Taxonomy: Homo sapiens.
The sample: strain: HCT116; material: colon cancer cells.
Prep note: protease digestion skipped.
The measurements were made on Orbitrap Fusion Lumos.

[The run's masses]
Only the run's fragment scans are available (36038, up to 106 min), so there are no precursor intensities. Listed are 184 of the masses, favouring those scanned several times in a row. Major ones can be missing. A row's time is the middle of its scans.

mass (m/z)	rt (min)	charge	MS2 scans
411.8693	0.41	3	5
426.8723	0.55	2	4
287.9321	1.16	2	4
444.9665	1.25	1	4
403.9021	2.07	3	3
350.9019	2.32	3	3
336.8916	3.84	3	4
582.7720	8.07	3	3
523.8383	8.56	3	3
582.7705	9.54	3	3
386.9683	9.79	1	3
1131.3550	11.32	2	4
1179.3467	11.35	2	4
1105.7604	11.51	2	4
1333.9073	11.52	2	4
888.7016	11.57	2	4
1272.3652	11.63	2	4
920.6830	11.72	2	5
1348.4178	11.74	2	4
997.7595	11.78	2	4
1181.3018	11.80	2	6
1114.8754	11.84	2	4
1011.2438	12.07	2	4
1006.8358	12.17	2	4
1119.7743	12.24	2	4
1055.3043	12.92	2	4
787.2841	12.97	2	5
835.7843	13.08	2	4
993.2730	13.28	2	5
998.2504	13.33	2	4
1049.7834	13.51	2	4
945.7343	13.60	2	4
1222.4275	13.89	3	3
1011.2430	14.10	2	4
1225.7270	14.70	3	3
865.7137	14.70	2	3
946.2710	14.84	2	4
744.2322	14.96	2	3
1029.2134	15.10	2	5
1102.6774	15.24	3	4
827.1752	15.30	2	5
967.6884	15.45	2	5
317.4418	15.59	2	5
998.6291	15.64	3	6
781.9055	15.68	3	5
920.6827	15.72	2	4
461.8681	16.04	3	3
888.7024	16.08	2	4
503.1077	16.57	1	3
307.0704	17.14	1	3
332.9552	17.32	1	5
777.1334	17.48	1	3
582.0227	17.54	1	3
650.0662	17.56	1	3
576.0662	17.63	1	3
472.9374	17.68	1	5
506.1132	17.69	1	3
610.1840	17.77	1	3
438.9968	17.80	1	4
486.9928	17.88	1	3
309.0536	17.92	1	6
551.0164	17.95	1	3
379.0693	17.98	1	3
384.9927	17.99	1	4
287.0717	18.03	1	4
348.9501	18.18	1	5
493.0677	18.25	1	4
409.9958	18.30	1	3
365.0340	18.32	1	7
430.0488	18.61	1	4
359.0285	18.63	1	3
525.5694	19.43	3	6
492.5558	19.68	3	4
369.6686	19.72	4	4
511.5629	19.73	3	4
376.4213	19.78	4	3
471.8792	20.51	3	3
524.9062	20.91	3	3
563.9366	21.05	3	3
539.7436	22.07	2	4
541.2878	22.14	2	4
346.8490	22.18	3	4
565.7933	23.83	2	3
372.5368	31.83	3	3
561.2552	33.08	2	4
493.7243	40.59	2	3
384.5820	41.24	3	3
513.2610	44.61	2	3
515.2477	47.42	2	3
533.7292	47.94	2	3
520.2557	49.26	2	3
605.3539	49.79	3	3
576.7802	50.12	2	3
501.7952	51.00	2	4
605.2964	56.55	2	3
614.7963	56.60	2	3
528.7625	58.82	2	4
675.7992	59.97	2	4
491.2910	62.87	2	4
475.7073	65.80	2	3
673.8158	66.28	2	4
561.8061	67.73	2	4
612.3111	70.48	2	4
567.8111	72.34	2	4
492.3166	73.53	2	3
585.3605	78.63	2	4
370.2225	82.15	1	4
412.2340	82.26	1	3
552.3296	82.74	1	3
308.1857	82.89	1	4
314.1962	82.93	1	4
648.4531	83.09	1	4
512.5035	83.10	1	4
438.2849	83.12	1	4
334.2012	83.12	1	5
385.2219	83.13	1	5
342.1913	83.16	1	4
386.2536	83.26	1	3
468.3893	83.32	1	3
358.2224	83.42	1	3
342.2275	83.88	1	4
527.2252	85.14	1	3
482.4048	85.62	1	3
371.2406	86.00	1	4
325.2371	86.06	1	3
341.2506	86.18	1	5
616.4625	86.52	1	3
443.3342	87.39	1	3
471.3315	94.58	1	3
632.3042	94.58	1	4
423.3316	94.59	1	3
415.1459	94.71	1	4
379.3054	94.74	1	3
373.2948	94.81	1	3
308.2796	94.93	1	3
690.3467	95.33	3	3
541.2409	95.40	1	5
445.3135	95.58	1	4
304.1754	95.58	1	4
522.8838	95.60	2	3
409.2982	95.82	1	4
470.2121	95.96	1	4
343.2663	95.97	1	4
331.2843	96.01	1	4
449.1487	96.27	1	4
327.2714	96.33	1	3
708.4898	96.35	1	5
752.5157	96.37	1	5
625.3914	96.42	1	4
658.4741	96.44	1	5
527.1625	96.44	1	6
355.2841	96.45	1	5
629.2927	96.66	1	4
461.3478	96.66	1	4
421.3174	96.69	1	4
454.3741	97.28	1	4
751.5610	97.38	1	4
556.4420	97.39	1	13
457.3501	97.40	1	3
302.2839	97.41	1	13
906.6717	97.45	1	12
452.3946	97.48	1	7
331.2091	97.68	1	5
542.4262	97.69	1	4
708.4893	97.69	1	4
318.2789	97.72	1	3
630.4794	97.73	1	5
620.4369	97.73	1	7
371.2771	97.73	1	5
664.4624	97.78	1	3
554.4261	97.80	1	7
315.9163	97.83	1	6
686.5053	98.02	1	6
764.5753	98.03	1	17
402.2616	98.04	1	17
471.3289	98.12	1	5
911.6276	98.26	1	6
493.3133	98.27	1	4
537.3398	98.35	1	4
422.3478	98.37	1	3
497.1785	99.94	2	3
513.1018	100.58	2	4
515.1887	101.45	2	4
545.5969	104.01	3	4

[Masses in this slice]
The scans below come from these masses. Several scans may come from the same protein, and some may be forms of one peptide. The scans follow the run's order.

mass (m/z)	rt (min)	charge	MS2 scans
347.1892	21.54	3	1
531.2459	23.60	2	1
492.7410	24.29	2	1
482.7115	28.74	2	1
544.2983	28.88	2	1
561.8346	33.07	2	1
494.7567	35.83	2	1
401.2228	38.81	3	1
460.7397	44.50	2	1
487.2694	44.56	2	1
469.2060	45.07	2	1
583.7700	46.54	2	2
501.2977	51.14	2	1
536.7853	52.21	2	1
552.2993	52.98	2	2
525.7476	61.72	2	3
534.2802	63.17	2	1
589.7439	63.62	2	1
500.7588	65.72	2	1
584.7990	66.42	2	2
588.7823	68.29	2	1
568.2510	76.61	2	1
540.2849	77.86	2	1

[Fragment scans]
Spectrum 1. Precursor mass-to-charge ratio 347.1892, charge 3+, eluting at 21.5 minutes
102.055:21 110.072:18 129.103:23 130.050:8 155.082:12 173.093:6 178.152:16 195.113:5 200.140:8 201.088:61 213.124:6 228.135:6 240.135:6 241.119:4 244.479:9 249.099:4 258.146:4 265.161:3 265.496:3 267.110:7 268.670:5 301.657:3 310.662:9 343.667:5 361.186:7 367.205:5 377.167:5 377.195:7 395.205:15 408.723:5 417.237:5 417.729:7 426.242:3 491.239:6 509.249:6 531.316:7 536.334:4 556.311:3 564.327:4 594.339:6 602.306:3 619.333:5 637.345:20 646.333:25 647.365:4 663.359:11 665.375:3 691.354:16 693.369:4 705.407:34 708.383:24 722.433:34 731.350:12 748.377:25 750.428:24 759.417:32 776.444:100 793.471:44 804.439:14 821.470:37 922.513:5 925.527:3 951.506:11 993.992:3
Candidates:
1. KEHKNLAEA (fairly confident, 95%)
Explained peaks: b2 258.146, b3 395.205, b5 637.345, b6 750.428, b7 821.470, y2-H2O 201.088, b2-H2O 240.135, b2-NH3 241.119, b3-H2O 377.195, b5-H2O 619.333, b5-NH3++ 310.662, b7-NH3 804.439, a6 722.433, a7 793.471, internal EHKN 509.249, Imm-E 102.055, Imm-H 110.072

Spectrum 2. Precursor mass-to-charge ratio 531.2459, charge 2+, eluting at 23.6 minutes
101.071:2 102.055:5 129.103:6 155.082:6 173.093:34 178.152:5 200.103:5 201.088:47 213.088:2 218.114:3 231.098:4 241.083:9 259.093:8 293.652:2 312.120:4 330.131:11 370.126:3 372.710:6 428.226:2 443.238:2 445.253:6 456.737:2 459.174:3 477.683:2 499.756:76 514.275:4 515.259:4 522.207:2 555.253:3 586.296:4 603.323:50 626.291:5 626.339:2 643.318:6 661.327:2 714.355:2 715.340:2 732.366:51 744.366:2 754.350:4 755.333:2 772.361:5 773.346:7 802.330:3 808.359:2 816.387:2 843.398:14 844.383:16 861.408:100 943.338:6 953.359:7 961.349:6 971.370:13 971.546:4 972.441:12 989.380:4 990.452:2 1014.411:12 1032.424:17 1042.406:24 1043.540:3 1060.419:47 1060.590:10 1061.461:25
Candidates:
1. AEEEASRAQA (confident, 99%)
Explained peaks: y2 218.114, y4 445.253, y6 603.323, y7 732.366, y8 861.408, y9 990.452, b2 201.088, b3 330.131, b4 459.174, b7 773.346, b8 844.383, b9 972.441, y2-H2O 200.103, y4-NH3 428.226, y5-H2O 514.275, y5-NH3 515.259, y6-NH3 586.296, y6-NH3++ 293.652, y7-H2O 714.355, y7-NH3 715.340, y8-H2O 843.398, b3-H2O 312.120, b7-H2O 755.333, a2 173.093, a8 816.387, internal EE-CO 231.098, internal EE-H2O 241.083, internal EE 259.093, internal SRAQ 443.238, Imm-Q 101.071, Imm-E 102.055

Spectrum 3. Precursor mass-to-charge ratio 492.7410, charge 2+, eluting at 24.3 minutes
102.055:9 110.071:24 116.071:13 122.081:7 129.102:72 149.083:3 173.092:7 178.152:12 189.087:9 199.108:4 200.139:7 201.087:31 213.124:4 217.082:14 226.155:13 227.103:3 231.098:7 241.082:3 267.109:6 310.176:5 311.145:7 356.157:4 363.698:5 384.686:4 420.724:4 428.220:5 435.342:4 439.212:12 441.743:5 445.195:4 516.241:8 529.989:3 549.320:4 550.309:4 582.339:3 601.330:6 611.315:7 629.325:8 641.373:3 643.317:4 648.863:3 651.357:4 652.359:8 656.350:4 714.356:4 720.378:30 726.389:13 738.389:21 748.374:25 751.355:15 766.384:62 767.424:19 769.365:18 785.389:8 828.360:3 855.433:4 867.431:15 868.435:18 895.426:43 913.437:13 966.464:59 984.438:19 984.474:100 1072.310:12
Candidates:
1. EETRIHEA (confident, 99%)
Explained peaks: y3 356.157, y6 726.389, y6++ 363.698, y7 855.433, y7++ 428.220, b4 516.241, b5 629.325, b6 766.384, b7 895.426, y2-H2O 201.087, b2-H2O 241.082, b5-H2O 611.315, b6-H2O 748.374, b7-H2O++ 439.212, a1 102.055, a2 231.098, a5 601.330, a6 738.389, a7 867.431, parent 984.474, Imm-H 110.071

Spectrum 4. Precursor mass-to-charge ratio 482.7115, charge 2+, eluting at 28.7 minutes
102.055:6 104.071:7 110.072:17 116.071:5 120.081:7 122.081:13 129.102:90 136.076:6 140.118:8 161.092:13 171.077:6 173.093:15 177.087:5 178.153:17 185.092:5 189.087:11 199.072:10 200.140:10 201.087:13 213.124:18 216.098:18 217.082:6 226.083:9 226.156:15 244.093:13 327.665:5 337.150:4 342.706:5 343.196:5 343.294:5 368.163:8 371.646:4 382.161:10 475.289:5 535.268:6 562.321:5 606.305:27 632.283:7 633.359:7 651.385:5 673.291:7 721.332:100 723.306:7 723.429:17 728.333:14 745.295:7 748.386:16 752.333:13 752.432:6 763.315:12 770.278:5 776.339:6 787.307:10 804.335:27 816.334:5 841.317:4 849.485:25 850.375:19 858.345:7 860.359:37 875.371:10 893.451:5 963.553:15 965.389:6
Candidates:
1. NEDARSMAA (confident, 99%)
Explained peaks: y2 161.092, y5 535.268, y6 606.305, y7 721.332, y8 850.375, b2 244.093, b6 673.291, b6++ 337.150, b7 804.335, b8 875.371, b2-H2O 226.083, b7-NH3 787.307, b8-NH3 858.345, a2 216.098, a7 776.339, Imm-E 102.055
Likely also present: DTDASGGLTK, 2+, precursor 482.73. Ions: b2 217.082, y5 475.289, y6 562.321, y7 633.359, y8 748.386

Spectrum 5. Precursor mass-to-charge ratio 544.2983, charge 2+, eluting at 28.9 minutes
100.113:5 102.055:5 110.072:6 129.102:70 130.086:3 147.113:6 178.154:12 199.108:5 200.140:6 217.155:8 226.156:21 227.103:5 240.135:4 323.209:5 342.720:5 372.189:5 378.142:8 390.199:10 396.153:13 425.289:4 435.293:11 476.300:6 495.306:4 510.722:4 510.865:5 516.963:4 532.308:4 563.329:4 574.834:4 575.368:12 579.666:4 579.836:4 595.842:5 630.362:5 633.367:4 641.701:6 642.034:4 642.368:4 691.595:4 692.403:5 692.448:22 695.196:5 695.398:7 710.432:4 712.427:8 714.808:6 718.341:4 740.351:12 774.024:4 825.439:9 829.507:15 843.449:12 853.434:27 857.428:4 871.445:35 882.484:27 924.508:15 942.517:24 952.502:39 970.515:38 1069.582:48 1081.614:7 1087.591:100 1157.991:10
Candidates:
1. EEHPKHLVV (confident, 98%)
Explained peaks: y2 217.155, y6 692.448, y7 829.507, b3 396.153, b7 871.445, b8 970.515, b3-H2O 378.142, b6-H2O 740.351, b7-H2O 853.434, b8-H2O 952.502, a1 102.055, a7 843.449, a8 942.517, parent 1087.591, internal PKHL 476.300, internal PKHLV 575.368, Imm-H 110.072

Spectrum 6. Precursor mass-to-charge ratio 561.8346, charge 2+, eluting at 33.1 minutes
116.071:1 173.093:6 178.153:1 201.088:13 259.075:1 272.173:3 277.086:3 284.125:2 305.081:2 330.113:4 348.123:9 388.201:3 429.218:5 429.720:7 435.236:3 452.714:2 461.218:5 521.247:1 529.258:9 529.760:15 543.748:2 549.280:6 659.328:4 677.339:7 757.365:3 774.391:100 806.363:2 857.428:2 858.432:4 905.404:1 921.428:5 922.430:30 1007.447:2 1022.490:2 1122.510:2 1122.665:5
Candidates: unidentified
Part of the spectrum fits: AEM[+15.9949]PQNYRP, 2+, precursor 561.25. Ions: y1 116.071, b2 201.088, y2 272.173, b3 348.123, y3 435.236, y4 549.280, y5 677.339, y6 774.391, y7 921.428

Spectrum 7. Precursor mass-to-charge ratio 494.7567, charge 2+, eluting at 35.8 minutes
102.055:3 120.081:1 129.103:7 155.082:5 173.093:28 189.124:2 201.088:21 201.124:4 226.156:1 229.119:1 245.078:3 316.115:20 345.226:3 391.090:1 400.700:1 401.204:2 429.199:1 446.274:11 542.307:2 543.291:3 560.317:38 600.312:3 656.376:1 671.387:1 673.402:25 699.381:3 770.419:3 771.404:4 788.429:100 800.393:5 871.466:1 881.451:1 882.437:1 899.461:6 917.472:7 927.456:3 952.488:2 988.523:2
Candidates:
1. AEDLNTRVA (confident, 99%)
Explained peaks: y2 189.124, y3 345.226, y4 446.274, y5 560.317, y6 673.402, y7 788.429, y8 917.472, b2 201.088, b3 316.115, b4 429.199, b7 800.393, b7++ 400.700, b8 899.461, y5-H2O 542.307, y5-NH3 543.291, y6-NH3 656.376, y7-H2O 770.419, y7-NH3 771.404, b8-H2O 881.451, b8-NH3 882.437, a2 173.093, a4 401.204, a8 871.466, internal DL-CO 201.124, internal DL 229.119, internal ED 245.078, Imm-E 102.055

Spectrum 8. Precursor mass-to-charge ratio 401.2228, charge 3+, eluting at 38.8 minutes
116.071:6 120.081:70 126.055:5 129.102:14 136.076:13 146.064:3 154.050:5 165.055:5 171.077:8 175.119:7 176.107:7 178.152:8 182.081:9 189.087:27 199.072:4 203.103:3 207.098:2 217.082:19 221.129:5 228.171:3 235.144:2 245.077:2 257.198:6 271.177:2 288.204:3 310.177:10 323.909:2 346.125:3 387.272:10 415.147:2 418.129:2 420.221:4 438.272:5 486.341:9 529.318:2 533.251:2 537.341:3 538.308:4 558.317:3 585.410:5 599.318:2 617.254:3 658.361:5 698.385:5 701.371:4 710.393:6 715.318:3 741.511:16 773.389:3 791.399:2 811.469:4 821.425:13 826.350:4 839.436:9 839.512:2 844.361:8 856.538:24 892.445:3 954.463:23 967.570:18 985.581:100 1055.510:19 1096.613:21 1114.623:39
Candidates:
1. SEEDRVVVIR (confident, 99%)
Explained peaks: y1 175.119, y2 288.204, y3 387.272, y4 486.341, y5 585.410, y6 741.511, y7 856.538, y8 985.581, y9 1114.623, b2 217.082, b3 346.125, b5 617.254, y2-NH3 271.177, y7-NH3 839.512, y8-H2O 967.570, y9-H2O 1096.613, b2-H2O 199.072, a2 189.087, internal ED 245.077

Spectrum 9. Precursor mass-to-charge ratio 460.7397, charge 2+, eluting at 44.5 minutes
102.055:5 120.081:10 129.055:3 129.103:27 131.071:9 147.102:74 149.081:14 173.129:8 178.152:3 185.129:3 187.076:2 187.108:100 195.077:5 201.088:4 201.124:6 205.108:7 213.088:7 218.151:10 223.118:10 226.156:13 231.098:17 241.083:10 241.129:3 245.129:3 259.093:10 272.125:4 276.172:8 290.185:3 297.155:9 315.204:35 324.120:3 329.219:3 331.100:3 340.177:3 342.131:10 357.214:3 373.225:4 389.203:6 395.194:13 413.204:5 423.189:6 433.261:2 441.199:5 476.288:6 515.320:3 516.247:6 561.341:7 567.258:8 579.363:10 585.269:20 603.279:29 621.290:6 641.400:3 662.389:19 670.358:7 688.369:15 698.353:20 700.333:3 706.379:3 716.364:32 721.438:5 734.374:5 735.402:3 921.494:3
Candidates:
1. EEFKSIPA (confident, 99%)
Explained peaks: y2 187.108, y5 515.320, y6 662.389, b2 259.093, b5 621.290, b6 734.374, b2-H2O 241.083, b4-H2O 516.247, b5-H2O 603.279, b6-H2O 716.364, a1 102.055, a2 231.098, a6 706.379, internal KSI 329.219, internal FKSI 476.288, Imm-F 120.081

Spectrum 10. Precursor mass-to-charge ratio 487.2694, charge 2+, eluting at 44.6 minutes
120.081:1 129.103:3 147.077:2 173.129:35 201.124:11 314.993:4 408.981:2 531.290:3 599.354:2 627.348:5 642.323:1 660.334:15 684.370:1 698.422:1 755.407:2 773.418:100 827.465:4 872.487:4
Candidates:
1. TVLERVEGA (confident, 99%)
Explained peaks: y2 147.077, y5 531.290, y6 660.334, y7 773.418, y8 872.487, b2 201.124, b5 599.354, b6 698.422, b7 827.465, y6-H2O 642.323, y7-H2O 755.407, a2 173.129

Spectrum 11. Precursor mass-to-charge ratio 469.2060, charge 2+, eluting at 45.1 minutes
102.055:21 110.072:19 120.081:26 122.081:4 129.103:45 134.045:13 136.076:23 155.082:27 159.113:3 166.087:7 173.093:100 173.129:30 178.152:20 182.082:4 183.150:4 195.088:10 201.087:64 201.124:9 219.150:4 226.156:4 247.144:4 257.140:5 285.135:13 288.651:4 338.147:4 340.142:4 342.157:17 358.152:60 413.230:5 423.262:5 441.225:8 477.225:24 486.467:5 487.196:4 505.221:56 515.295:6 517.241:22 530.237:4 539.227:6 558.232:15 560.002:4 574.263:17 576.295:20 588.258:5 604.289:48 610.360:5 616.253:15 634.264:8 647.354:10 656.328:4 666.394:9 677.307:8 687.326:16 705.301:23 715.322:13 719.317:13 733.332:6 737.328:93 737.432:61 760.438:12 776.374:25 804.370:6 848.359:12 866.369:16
Candidates:
1. AEYGHFVD (confident, 99%)
Explained peaks: y1 134.045, y4 517.241, y5 574.263, y6 737.328, y7 866.369, b2 201.087, b5 558.232, b6 705.301, b7 804.370, y6-H2O 719.317, y7-H2O 848.359, a2 173.093, a5 530.237, a6 677.307, a7 776.374, internal GH 195.088, internal FV-CO 219.150, internal FV 247.144, internal HF-CO 257.140, internal HF 285.135, internal GHF 342.157, internal YGH 358.152, internal GHFV 441.225, internal EYGH 487.196, internal YGHF 505.221, Imm-E 102.055, Imm-H 110.072, Imm-F 120.081, Imm-Y 136.076

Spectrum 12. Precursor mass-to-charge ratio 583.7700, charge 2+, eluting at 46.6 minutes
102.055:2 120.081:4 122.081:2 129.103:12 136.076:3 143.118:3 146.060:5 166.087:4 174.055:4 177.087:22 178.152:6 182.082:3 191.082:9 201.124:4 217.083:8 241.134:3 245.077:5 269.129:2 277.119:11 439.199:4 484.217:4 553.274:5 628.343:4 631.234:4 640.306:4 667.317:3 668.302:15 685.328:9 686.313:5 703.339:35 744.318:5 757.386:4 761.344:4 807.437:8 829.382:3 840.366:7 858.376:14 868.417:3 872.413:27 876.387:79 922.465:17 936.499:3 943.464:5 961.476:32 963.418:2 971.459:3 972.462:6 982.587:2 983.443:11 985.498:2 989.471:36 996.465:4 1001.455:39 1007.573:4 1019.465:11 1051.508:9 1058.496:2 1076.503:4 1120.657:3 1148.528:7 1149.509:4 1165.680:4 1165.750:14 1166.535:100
Candidates:
1. DEDDRLKEF (confident, 99%)
Explained peaks: y1 166.087, y6 807.437, y7 922.465, y8 1051.508, b2 245.077, b5 631.234, b6 744.318, b7 872.413, b8 1001.455, y2-H2O 277.119, b8-H2O 983.443, a2 217.083, parent 1166.535, Imm-E 102.055, Imm-F 120.081

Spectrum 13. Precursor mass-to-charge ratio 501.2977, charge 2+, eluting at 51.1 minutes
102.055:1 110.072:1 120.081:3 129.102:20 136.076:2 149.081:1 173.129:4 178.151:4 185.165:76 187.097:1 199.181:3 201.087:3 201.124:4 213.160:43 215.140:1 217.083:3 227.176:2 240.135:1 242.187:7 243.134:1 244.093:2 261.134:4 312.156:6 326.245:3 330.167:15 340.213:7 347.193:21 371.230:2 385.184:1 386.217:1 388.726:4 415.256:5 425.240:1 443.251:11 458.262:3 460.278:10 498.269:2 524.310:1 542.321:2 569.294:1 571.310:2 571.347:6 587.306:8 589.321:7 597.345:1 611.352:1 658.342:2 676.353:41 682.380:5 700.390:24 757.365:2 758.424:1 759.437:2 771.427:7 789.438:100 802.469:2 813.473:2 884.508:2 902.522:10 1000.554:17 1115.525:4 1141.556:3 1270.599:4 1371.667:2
Candidates:
1. VILSEIKEA (confident, 99%)
Explained peaks: y3 347.193, y4 460.278, y5 589.321, y6 676.353, y7 789.438, y8 902.522, b2 213.160, b3 326.245, b5 542.321, y2-H2O 201.087, y3-NH3 330.167, y4-NH3 443.251, y5-H2O 571.310, y6-H2O 658.342, y7-H2O 771.427, y7-H2O++ 386.217, y8-H2O 884.508, b5-H2O 524.310, a2 185.165, internal LS-CO 173.129, internal IL-CO 199.181, internal LS 201.124, internal EI-CO 215.140, internal SE 217.083, internal IL 227.176, internal IK 242.187, internal EI 243.134, internal EIK 371.230, internal SEIK 458.262, Imm-E 102.055

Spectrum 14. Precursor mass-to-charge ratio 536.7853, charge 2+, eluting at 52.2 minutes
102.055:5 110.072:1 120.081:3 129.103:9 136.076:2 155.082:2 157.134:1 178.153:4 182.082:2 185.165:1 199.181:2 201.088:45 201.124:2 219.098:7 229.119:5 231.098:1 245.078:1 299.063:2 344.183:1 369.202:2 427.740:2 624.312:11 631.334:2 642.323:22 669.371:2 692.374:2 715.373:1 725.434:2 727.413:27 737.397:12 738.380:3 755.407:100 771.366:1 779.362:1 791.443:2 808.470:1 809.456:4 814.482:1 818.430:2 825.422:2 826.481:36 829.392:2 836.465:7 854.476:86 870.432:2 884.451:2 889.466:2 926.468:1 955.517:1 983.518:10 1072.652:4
Candidates:
1. EERLNLVEA (confident, 99%)
Explained peaks: y2 219.098, y7 814.482, b5 642.323, b6 755.407, b7 854.476, b7++ 427.740, b8 983.518, y2-H2O 201.088, b5-H2O 624.312, b6-H2O 737.397, b6-NH3 738.380, b6-H2O++ 369.202, b7-H2O 836.465, a1 102.055, a2 231.098, a6 727.413, a7 826.481, internal VE-CO 201.124, internal VE 229.119

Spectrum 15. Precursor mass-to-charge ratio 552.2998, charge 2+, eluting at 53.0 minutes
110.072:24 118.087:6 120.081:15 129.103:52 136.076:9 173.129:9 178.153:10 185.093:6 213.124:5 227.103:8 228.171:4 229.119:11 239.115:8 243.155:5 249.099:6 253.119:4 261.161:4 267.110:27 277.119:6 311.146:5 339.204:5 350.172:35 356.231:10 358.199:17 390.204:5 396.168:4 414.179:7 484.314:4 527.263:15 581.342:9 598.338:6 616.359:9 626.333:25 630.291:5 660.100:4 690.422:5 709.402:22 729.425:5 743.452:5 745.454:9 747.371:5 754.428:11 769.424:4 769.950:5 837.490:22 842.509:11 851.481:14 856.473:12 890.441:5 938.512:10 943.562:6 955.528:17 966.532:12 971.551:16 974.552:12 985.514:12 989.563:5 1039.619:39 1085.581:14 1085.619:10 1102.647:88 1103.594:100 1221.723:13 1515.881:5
Candidates:
1. HEFLVKPSF (confident, 99%)
Explained peaks: y2 253.119, y3 350.172, y6 690.422, y7 837.490, y8 966.532, b2 267.110, b3 414.179, b4 527.263, b5 626.333, b6 754.428, b7 851.481, b8 938.512, b2-H2O 249.099, b3-H2O 396.168, a2 239.115, a5 598.338, parent 1103.594, internal EFL 390.204, Imm-H 110.072, Imm-F 120.081

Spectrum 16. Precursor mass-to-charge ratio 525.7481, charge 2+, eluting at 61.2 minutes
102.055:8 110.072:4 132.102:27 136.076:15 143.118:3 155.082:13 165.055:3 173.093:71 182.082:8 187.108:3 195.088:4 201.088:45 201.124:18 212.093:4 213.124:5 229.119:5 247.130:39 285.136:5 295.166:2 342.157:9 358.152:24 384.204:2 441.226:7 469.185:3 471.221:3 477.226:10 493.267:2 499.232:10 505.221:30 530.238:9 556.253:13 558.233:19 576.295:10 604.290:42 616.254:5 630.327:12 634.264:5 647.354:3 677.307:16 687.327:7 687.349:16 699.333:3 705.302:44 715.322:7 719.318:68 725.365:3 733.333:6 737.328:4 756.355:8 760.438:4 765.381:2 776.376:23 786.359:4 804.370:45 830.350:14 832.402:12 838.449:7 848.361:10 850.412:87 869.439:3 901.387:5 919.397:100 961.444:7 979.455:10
Compared with scan 11, this peptide measures about 113.08 Da heavier. Recurring here: that scan's b2, b5, b6 and b7. Shifted by that mass: scan 11's y1 to 247.130 (y2 here), y4 to 630.327 (y5 here), y5 to 687.349 (y6 here), y6 to 850.412 (y7 here), y7 to 979.455 (y8 here).
Candidates:
1. AEYGHFVDI (confident, 99%)
Explained peaks: y1 132.102, y2 247.130, y4 493.267, y5 630.327, y6 687.349, y7 850.412, y8 979.455, b2 201.088, b5 558.233, b6 705.302, b7 804.370, b8 919.397, y2-H2O 229.119, y7-H2O 832.402, y8-H2O 961.444, b7-H2O 786.359, b8-H2O 901.387, a2 173.093, a5 530.238, a6 677.307, a7 776.376, internal GH 195.088, internal HF 285.136, internal GHF 342.157, internal YGH 358.152, internal HFV 384.204, internal GHFV 441.226, internal HFVD 499.232, internal YGHF 505.221, Imm-E 102.055, Imm-H 110.072, Imm-Y 136.076

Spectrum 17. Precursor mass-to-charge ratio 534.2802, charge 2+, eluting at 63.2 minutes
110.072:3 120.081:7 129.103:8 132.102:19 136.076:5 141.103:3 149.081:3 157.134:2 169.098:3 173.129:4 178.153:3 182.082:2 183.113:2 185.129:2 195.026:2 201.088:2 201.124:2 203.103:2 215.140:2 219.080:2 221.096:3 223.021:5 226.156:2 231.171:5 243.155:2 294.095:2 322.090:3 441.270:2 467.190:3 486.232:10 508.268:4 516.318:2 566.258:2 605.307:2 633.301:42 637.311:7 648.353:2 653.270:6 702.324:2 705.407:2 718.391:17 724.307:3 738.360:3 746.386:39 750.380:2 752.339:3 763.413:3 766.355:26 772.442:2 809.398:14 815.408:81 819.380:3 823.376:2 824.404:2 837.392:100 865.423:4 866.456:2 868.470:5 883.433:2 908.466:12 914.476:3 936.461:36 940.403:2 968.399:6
Candidates:
1. ALWHEEAVL (confident, 99%)
Explained peaks: y1 132.102, y2 231.171, y7 883.433, b2 185.129, b4 508.268, b5 637.311, b6 766.355, b7 837.392, b8 936.461, y7-H2O 865.423, b7-H2O 819.380, a2 157.134, a6 738.360, a7 809.398, a8 908.466, internal HEEA 467.190, Imm-H 110.072

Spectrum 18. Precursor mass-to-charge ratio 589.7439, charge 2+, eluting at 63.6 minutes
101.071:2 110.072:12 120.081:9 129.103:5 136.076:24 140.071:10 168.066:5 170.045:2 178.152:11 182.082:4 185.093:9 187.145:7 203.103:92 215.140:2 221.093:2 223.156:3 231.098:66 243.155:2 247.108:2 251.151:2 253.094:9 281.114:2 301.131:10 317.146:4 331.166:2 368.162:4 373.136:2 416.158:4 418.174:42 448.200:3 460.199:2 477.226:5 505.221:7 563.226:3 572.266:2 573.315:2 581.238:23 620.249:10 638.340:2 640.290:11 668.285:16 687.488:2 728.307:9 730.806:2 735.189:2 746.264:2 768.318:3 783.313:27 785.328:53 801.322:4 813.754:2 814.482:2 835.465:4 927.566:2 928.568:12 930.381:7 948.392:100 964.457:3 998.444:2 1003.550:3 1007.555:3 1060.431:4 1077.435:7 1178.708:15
Candidates:
1. TEYGFYHDF (confident, 99%)
Explained peaks: y2 281.114, y3 418.174, y4 581.238, y5 728.307, y6 785.328, y7 948.392, y8 1077.435, b2 231.098, y4-H2O 563.226, y7-H2O 930.381, a2 203.103, internal YG 221.093, internal HD 253.094, internal YH 301.131, internal YGF 368.162, internal YHD 416.158, internal FYH 448.200, internal GFYH 505.221, Imm-H 110.072, Imm-F 120.081, Imm-Y 136.076

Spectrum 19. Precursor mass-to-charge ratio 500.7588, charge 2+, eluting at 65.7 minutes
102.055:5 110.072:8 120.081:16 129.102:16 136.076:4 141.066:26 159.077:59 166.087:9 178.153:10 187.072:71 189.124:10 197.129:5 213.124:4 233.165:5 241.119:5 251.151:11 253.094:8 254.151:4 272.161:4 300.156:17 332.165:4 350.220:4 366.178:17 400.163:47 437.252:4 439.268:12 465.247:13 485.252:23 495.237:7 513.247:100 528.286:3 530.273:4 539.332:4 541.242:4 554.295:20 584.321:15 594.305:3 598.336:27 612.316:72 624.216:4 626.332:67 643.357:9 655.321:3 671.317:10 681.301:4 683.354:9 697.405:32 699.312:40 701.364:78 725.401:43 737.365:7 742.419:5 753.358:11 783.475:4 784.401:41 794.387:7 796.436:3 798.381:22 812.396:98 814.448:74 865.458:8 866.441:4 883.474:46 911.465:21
Candidates:
1. GEIFDHLVA (confident, 99%)
Explained peaks: y2 189.124, y4 439.268, y5 554.295, y6 701.364, y7 814.448, b2 187.072, b3 300.156, b6 699.312, b7 812.396, b8 911.465, y6-H2O 683.354, y7-H2O 796.436, b6-H2O 681.301, b7-H2O 794.387, a2 159.077, a3 272.161, a6 671.317, a7 784.401, a8 883.474, internal HL 251.151, internal DH 253.094, internal HLV 350.220, internal DHL 366.178, internal FDH 400.163, internal DHLV 465.247, internal IFDH 513.247, Imm-E 102.055, Imm-H 110.072, Imm-F 120.081

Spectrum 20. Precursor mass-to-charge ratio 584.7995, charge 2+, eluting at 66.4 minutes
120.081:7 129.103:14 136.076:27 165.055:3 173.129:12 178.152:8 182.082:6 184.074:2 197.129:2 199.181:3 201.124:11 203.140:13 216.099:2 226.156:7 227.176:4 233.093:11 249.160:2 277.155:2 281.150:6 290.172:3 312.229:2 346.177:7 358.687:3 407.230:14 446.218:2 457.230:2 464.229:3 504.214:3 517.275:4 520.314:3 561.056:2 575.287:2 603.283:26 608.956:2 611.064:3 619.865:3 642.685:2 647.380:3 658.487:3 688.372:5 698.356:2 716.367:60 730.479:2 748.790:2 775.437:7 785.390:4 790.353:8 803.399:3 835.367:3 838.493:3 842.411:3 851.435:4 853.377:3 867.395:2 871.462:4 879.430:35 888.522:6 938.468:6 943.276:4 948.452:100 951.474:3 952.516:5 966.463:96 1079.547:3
Candidates:
1. KMDEVLYSIA (confident, 99%)
Explained peaks: y2 203.140, y3 290.172, b4 504.214, b5 603.283, b6 716.367, b6++ 358.687, b7 879.430, b8 966.463, b9 1079.547, y6-H2O 647.380, b6-H2O 698.356, b8-H2O 948.452, a5 575.287, a6 688.372, a7 851.435, a8 938.468, internal SI-CO 173.129, internal SI 201.124, internal LY-CO 249.160, internal LY 277.155, internal DEVL 457.230, Imm-Y 136.076

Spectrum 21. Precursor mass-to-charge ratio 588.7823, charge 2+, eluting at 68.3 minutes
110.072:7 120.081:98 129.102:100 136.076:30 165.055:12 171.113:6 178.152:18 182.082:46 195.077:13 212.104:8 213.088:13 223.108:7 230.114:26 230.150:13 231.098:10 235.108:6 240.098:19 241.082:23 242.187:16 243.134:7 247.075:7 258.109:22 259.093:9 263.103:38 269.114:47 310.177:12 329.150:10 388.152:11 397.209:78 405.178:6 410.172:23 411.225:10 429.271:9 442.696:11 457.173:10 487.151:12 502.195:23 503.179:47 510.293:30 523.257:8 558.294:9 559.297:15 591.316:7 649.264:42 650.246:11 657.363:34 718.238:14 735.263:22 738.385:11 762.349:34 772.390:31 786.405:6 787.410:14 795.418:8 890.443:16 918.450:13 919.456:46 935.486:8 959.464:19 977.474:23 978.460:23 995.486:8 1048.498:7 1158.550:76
Candidates:
1. QEFDFIKSY (confident, 99%)
Explained peaks: y1 182.082, y2 269.114, y3 397.209, y4 510.293, y5 657.363, y6 772.390, y7 919.456, y8 1048.498, b2 258.109, b3 405.178, b8 995.486, b2-H2O 240.098, b2-NH3 241.082, b3-NH3 388.152, b4-H2O 502.195, b4-NH3 503.179, b5-H2O 649.264, b5-NH3 650.246, b6-H2O 762.349, b7-H2O 890.443, b8-H2O 977.474, b8-NH3 978.460, a2 230.114, internal FD-CO 235.108, internal IK 242.187, internal FD 263.103, internal FDF 410.172, internal FDFI 523.257, Imm-F 120.081, Imm-Y 136.076

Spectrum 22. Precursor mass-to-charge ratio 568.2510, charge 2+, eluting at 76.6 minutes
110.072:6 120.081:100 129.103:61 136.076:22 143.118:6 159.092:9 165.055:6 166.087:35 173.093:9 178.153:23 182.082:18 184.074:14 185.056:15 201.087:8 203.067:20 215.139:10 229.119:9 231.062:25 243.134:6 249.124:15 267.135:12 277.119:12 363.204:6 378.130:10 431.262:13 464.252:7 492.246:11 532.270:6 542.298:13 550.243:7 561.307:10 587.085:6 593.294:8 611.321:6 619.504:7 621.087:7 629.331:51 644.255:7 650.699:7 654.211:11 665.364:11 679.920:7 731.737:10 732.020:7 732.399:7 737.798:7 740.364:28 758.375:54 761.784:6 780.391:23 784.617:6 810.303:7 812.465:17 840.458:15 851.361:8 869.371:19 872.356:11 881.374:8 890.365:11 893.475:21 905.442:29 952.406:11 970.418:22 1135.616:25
Candidates:
1. DDFESKFTF (confident, 99%)
Explained peaks: y1 166.087, y2 267.135, y4 542.298, y5 629.331, y6 758.375, y7 905.442, b2 231.062, b3 378.130, b7 869.371, b8 970.418, y2-H2O 249.124, y5-H2O 611.321, y6-H2O 740.364, b7-H2O 851.361, b8-H2O 952.406, a2 203.067, internal FE 277.119, internal SKF 363.204, internal SKFT 464.252, internal FESK 492.246, Imm-F 120.081

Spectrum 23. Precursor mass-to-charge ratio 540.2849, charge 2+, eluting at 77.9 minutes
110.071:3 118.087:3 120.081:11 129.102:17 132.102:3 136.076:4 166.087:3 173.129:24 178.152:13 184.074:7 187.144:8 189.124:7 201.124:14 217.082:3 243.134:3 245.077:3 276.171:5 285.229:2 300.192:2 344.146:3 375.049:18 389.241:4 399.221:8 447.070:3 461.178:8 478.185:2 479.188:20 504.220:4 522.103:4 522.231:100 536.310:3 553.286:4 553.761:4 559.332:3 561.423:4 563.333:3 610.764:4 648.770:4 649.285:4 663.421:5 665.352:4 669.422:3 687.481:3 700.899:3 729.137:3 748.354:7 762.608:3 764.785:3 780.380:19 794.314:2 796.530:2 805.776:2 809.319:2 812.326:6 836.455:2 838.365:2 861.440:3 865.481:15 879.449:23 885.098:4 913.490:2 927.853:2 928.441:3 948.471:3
Candidates:
1. SLVDEFKEL (confident, 99%)
Explained peaks: y1 132.102, y3 389.241, y4 536.310, y5 665.352, y6 780.380, y7 879.449, b2 201.124, b3 300.192, b8 948.471, y2-H2O 243.134, y7-H2O 861.440, a2 173.129, internal VDE 344.146, Imm-F 120.081

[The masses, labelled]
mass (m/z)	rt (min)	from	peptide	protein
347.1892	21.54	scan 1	KEHKNLAEA	YME1L1
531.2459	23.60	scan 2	AEEEASRAQA	MYH14
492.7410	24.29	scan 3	EETRIHEA	MYH14
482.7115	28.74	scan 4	NEDARSMAA	TMEM9
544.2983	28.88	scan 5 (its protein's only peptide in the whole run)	EEHPKHLVV	B4GALT4 (rests on one peptide)
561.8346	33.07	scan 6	unlabelled	-
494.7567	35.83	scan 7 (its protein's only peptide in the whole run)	AEDLNTRVA	TMED7 (rests on one peptide)
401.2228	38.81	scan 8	SEEDRVVVIR	TXNL4A
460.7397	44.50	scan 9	EEFKSIPA	SMC4
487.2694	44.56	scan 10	TVLERVEGA	TMEM9
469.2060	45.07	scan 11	AEYGHFVD	TAF2
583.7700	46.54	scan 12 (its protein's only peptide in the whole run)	DEDDRLKEF	PPP6R1 (rests on one peptide)
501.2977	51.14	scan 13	VILSEIKEA	TCF25
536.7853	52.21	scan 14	EERLNLVEA	MSH2
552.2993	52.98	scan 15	HEFLVKPSF	MSH2
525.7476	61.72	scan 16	AEYGHFVDI	TAF2
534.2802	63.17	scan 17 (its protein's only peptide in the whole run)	ALWHEEAVL	TM7SF2 (rests on one peptide)
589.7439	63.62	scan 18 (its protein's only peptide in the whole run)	TEYGFYHDF	TARS2 (rests on one peptide)
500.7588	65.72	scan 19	GEIFDHLVA	SIK3
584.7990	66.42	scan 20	KMDEVLYSIA	TXNL4A
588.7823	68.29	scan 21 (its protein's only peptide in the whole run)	QEFDFIKSY	E2F8 (rests on one peptide)
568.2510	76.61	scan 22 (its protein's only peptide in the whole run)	DDFESKFTF	WIPF3 (rests on one peptide)
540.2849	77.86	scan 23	SLVDEFKEL	XRCC6

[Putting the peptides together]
- Scans 2 and 3: 2 peptides of Myosin-14 (MYH14, Q7Z406). These scans cover residues 1202-1209 and 1906-1915 of its 1995 residues.
- Scans 4 and 10: 2 peptides of Proton-transporting V-type ATPase complex assembly regulator TMEM9 (TMEM9, Q9P0T7). These scans cover residues 132-140 and 152-160 of its 183 residues.
- Scans 8 and 20: 2 peptides of Thioredoxin-like protein 4A (TXNL4A, P83876). These scans cover residues 20-29 and 40-49 of its 142 residues.
- Scans 11 and 16: 2 peptides of Transcription initiation factor TFIID subunit 2 (TAF2, Q6P1X5). These scans cover residues 878-886 of its 1199 residues.
- Scans 14 and 15: 2 peptides of DNA mismatch repair protein Msh2 (MSH2, P43246). These scans cover residues 357-365 and 466-474 of its 934 residues.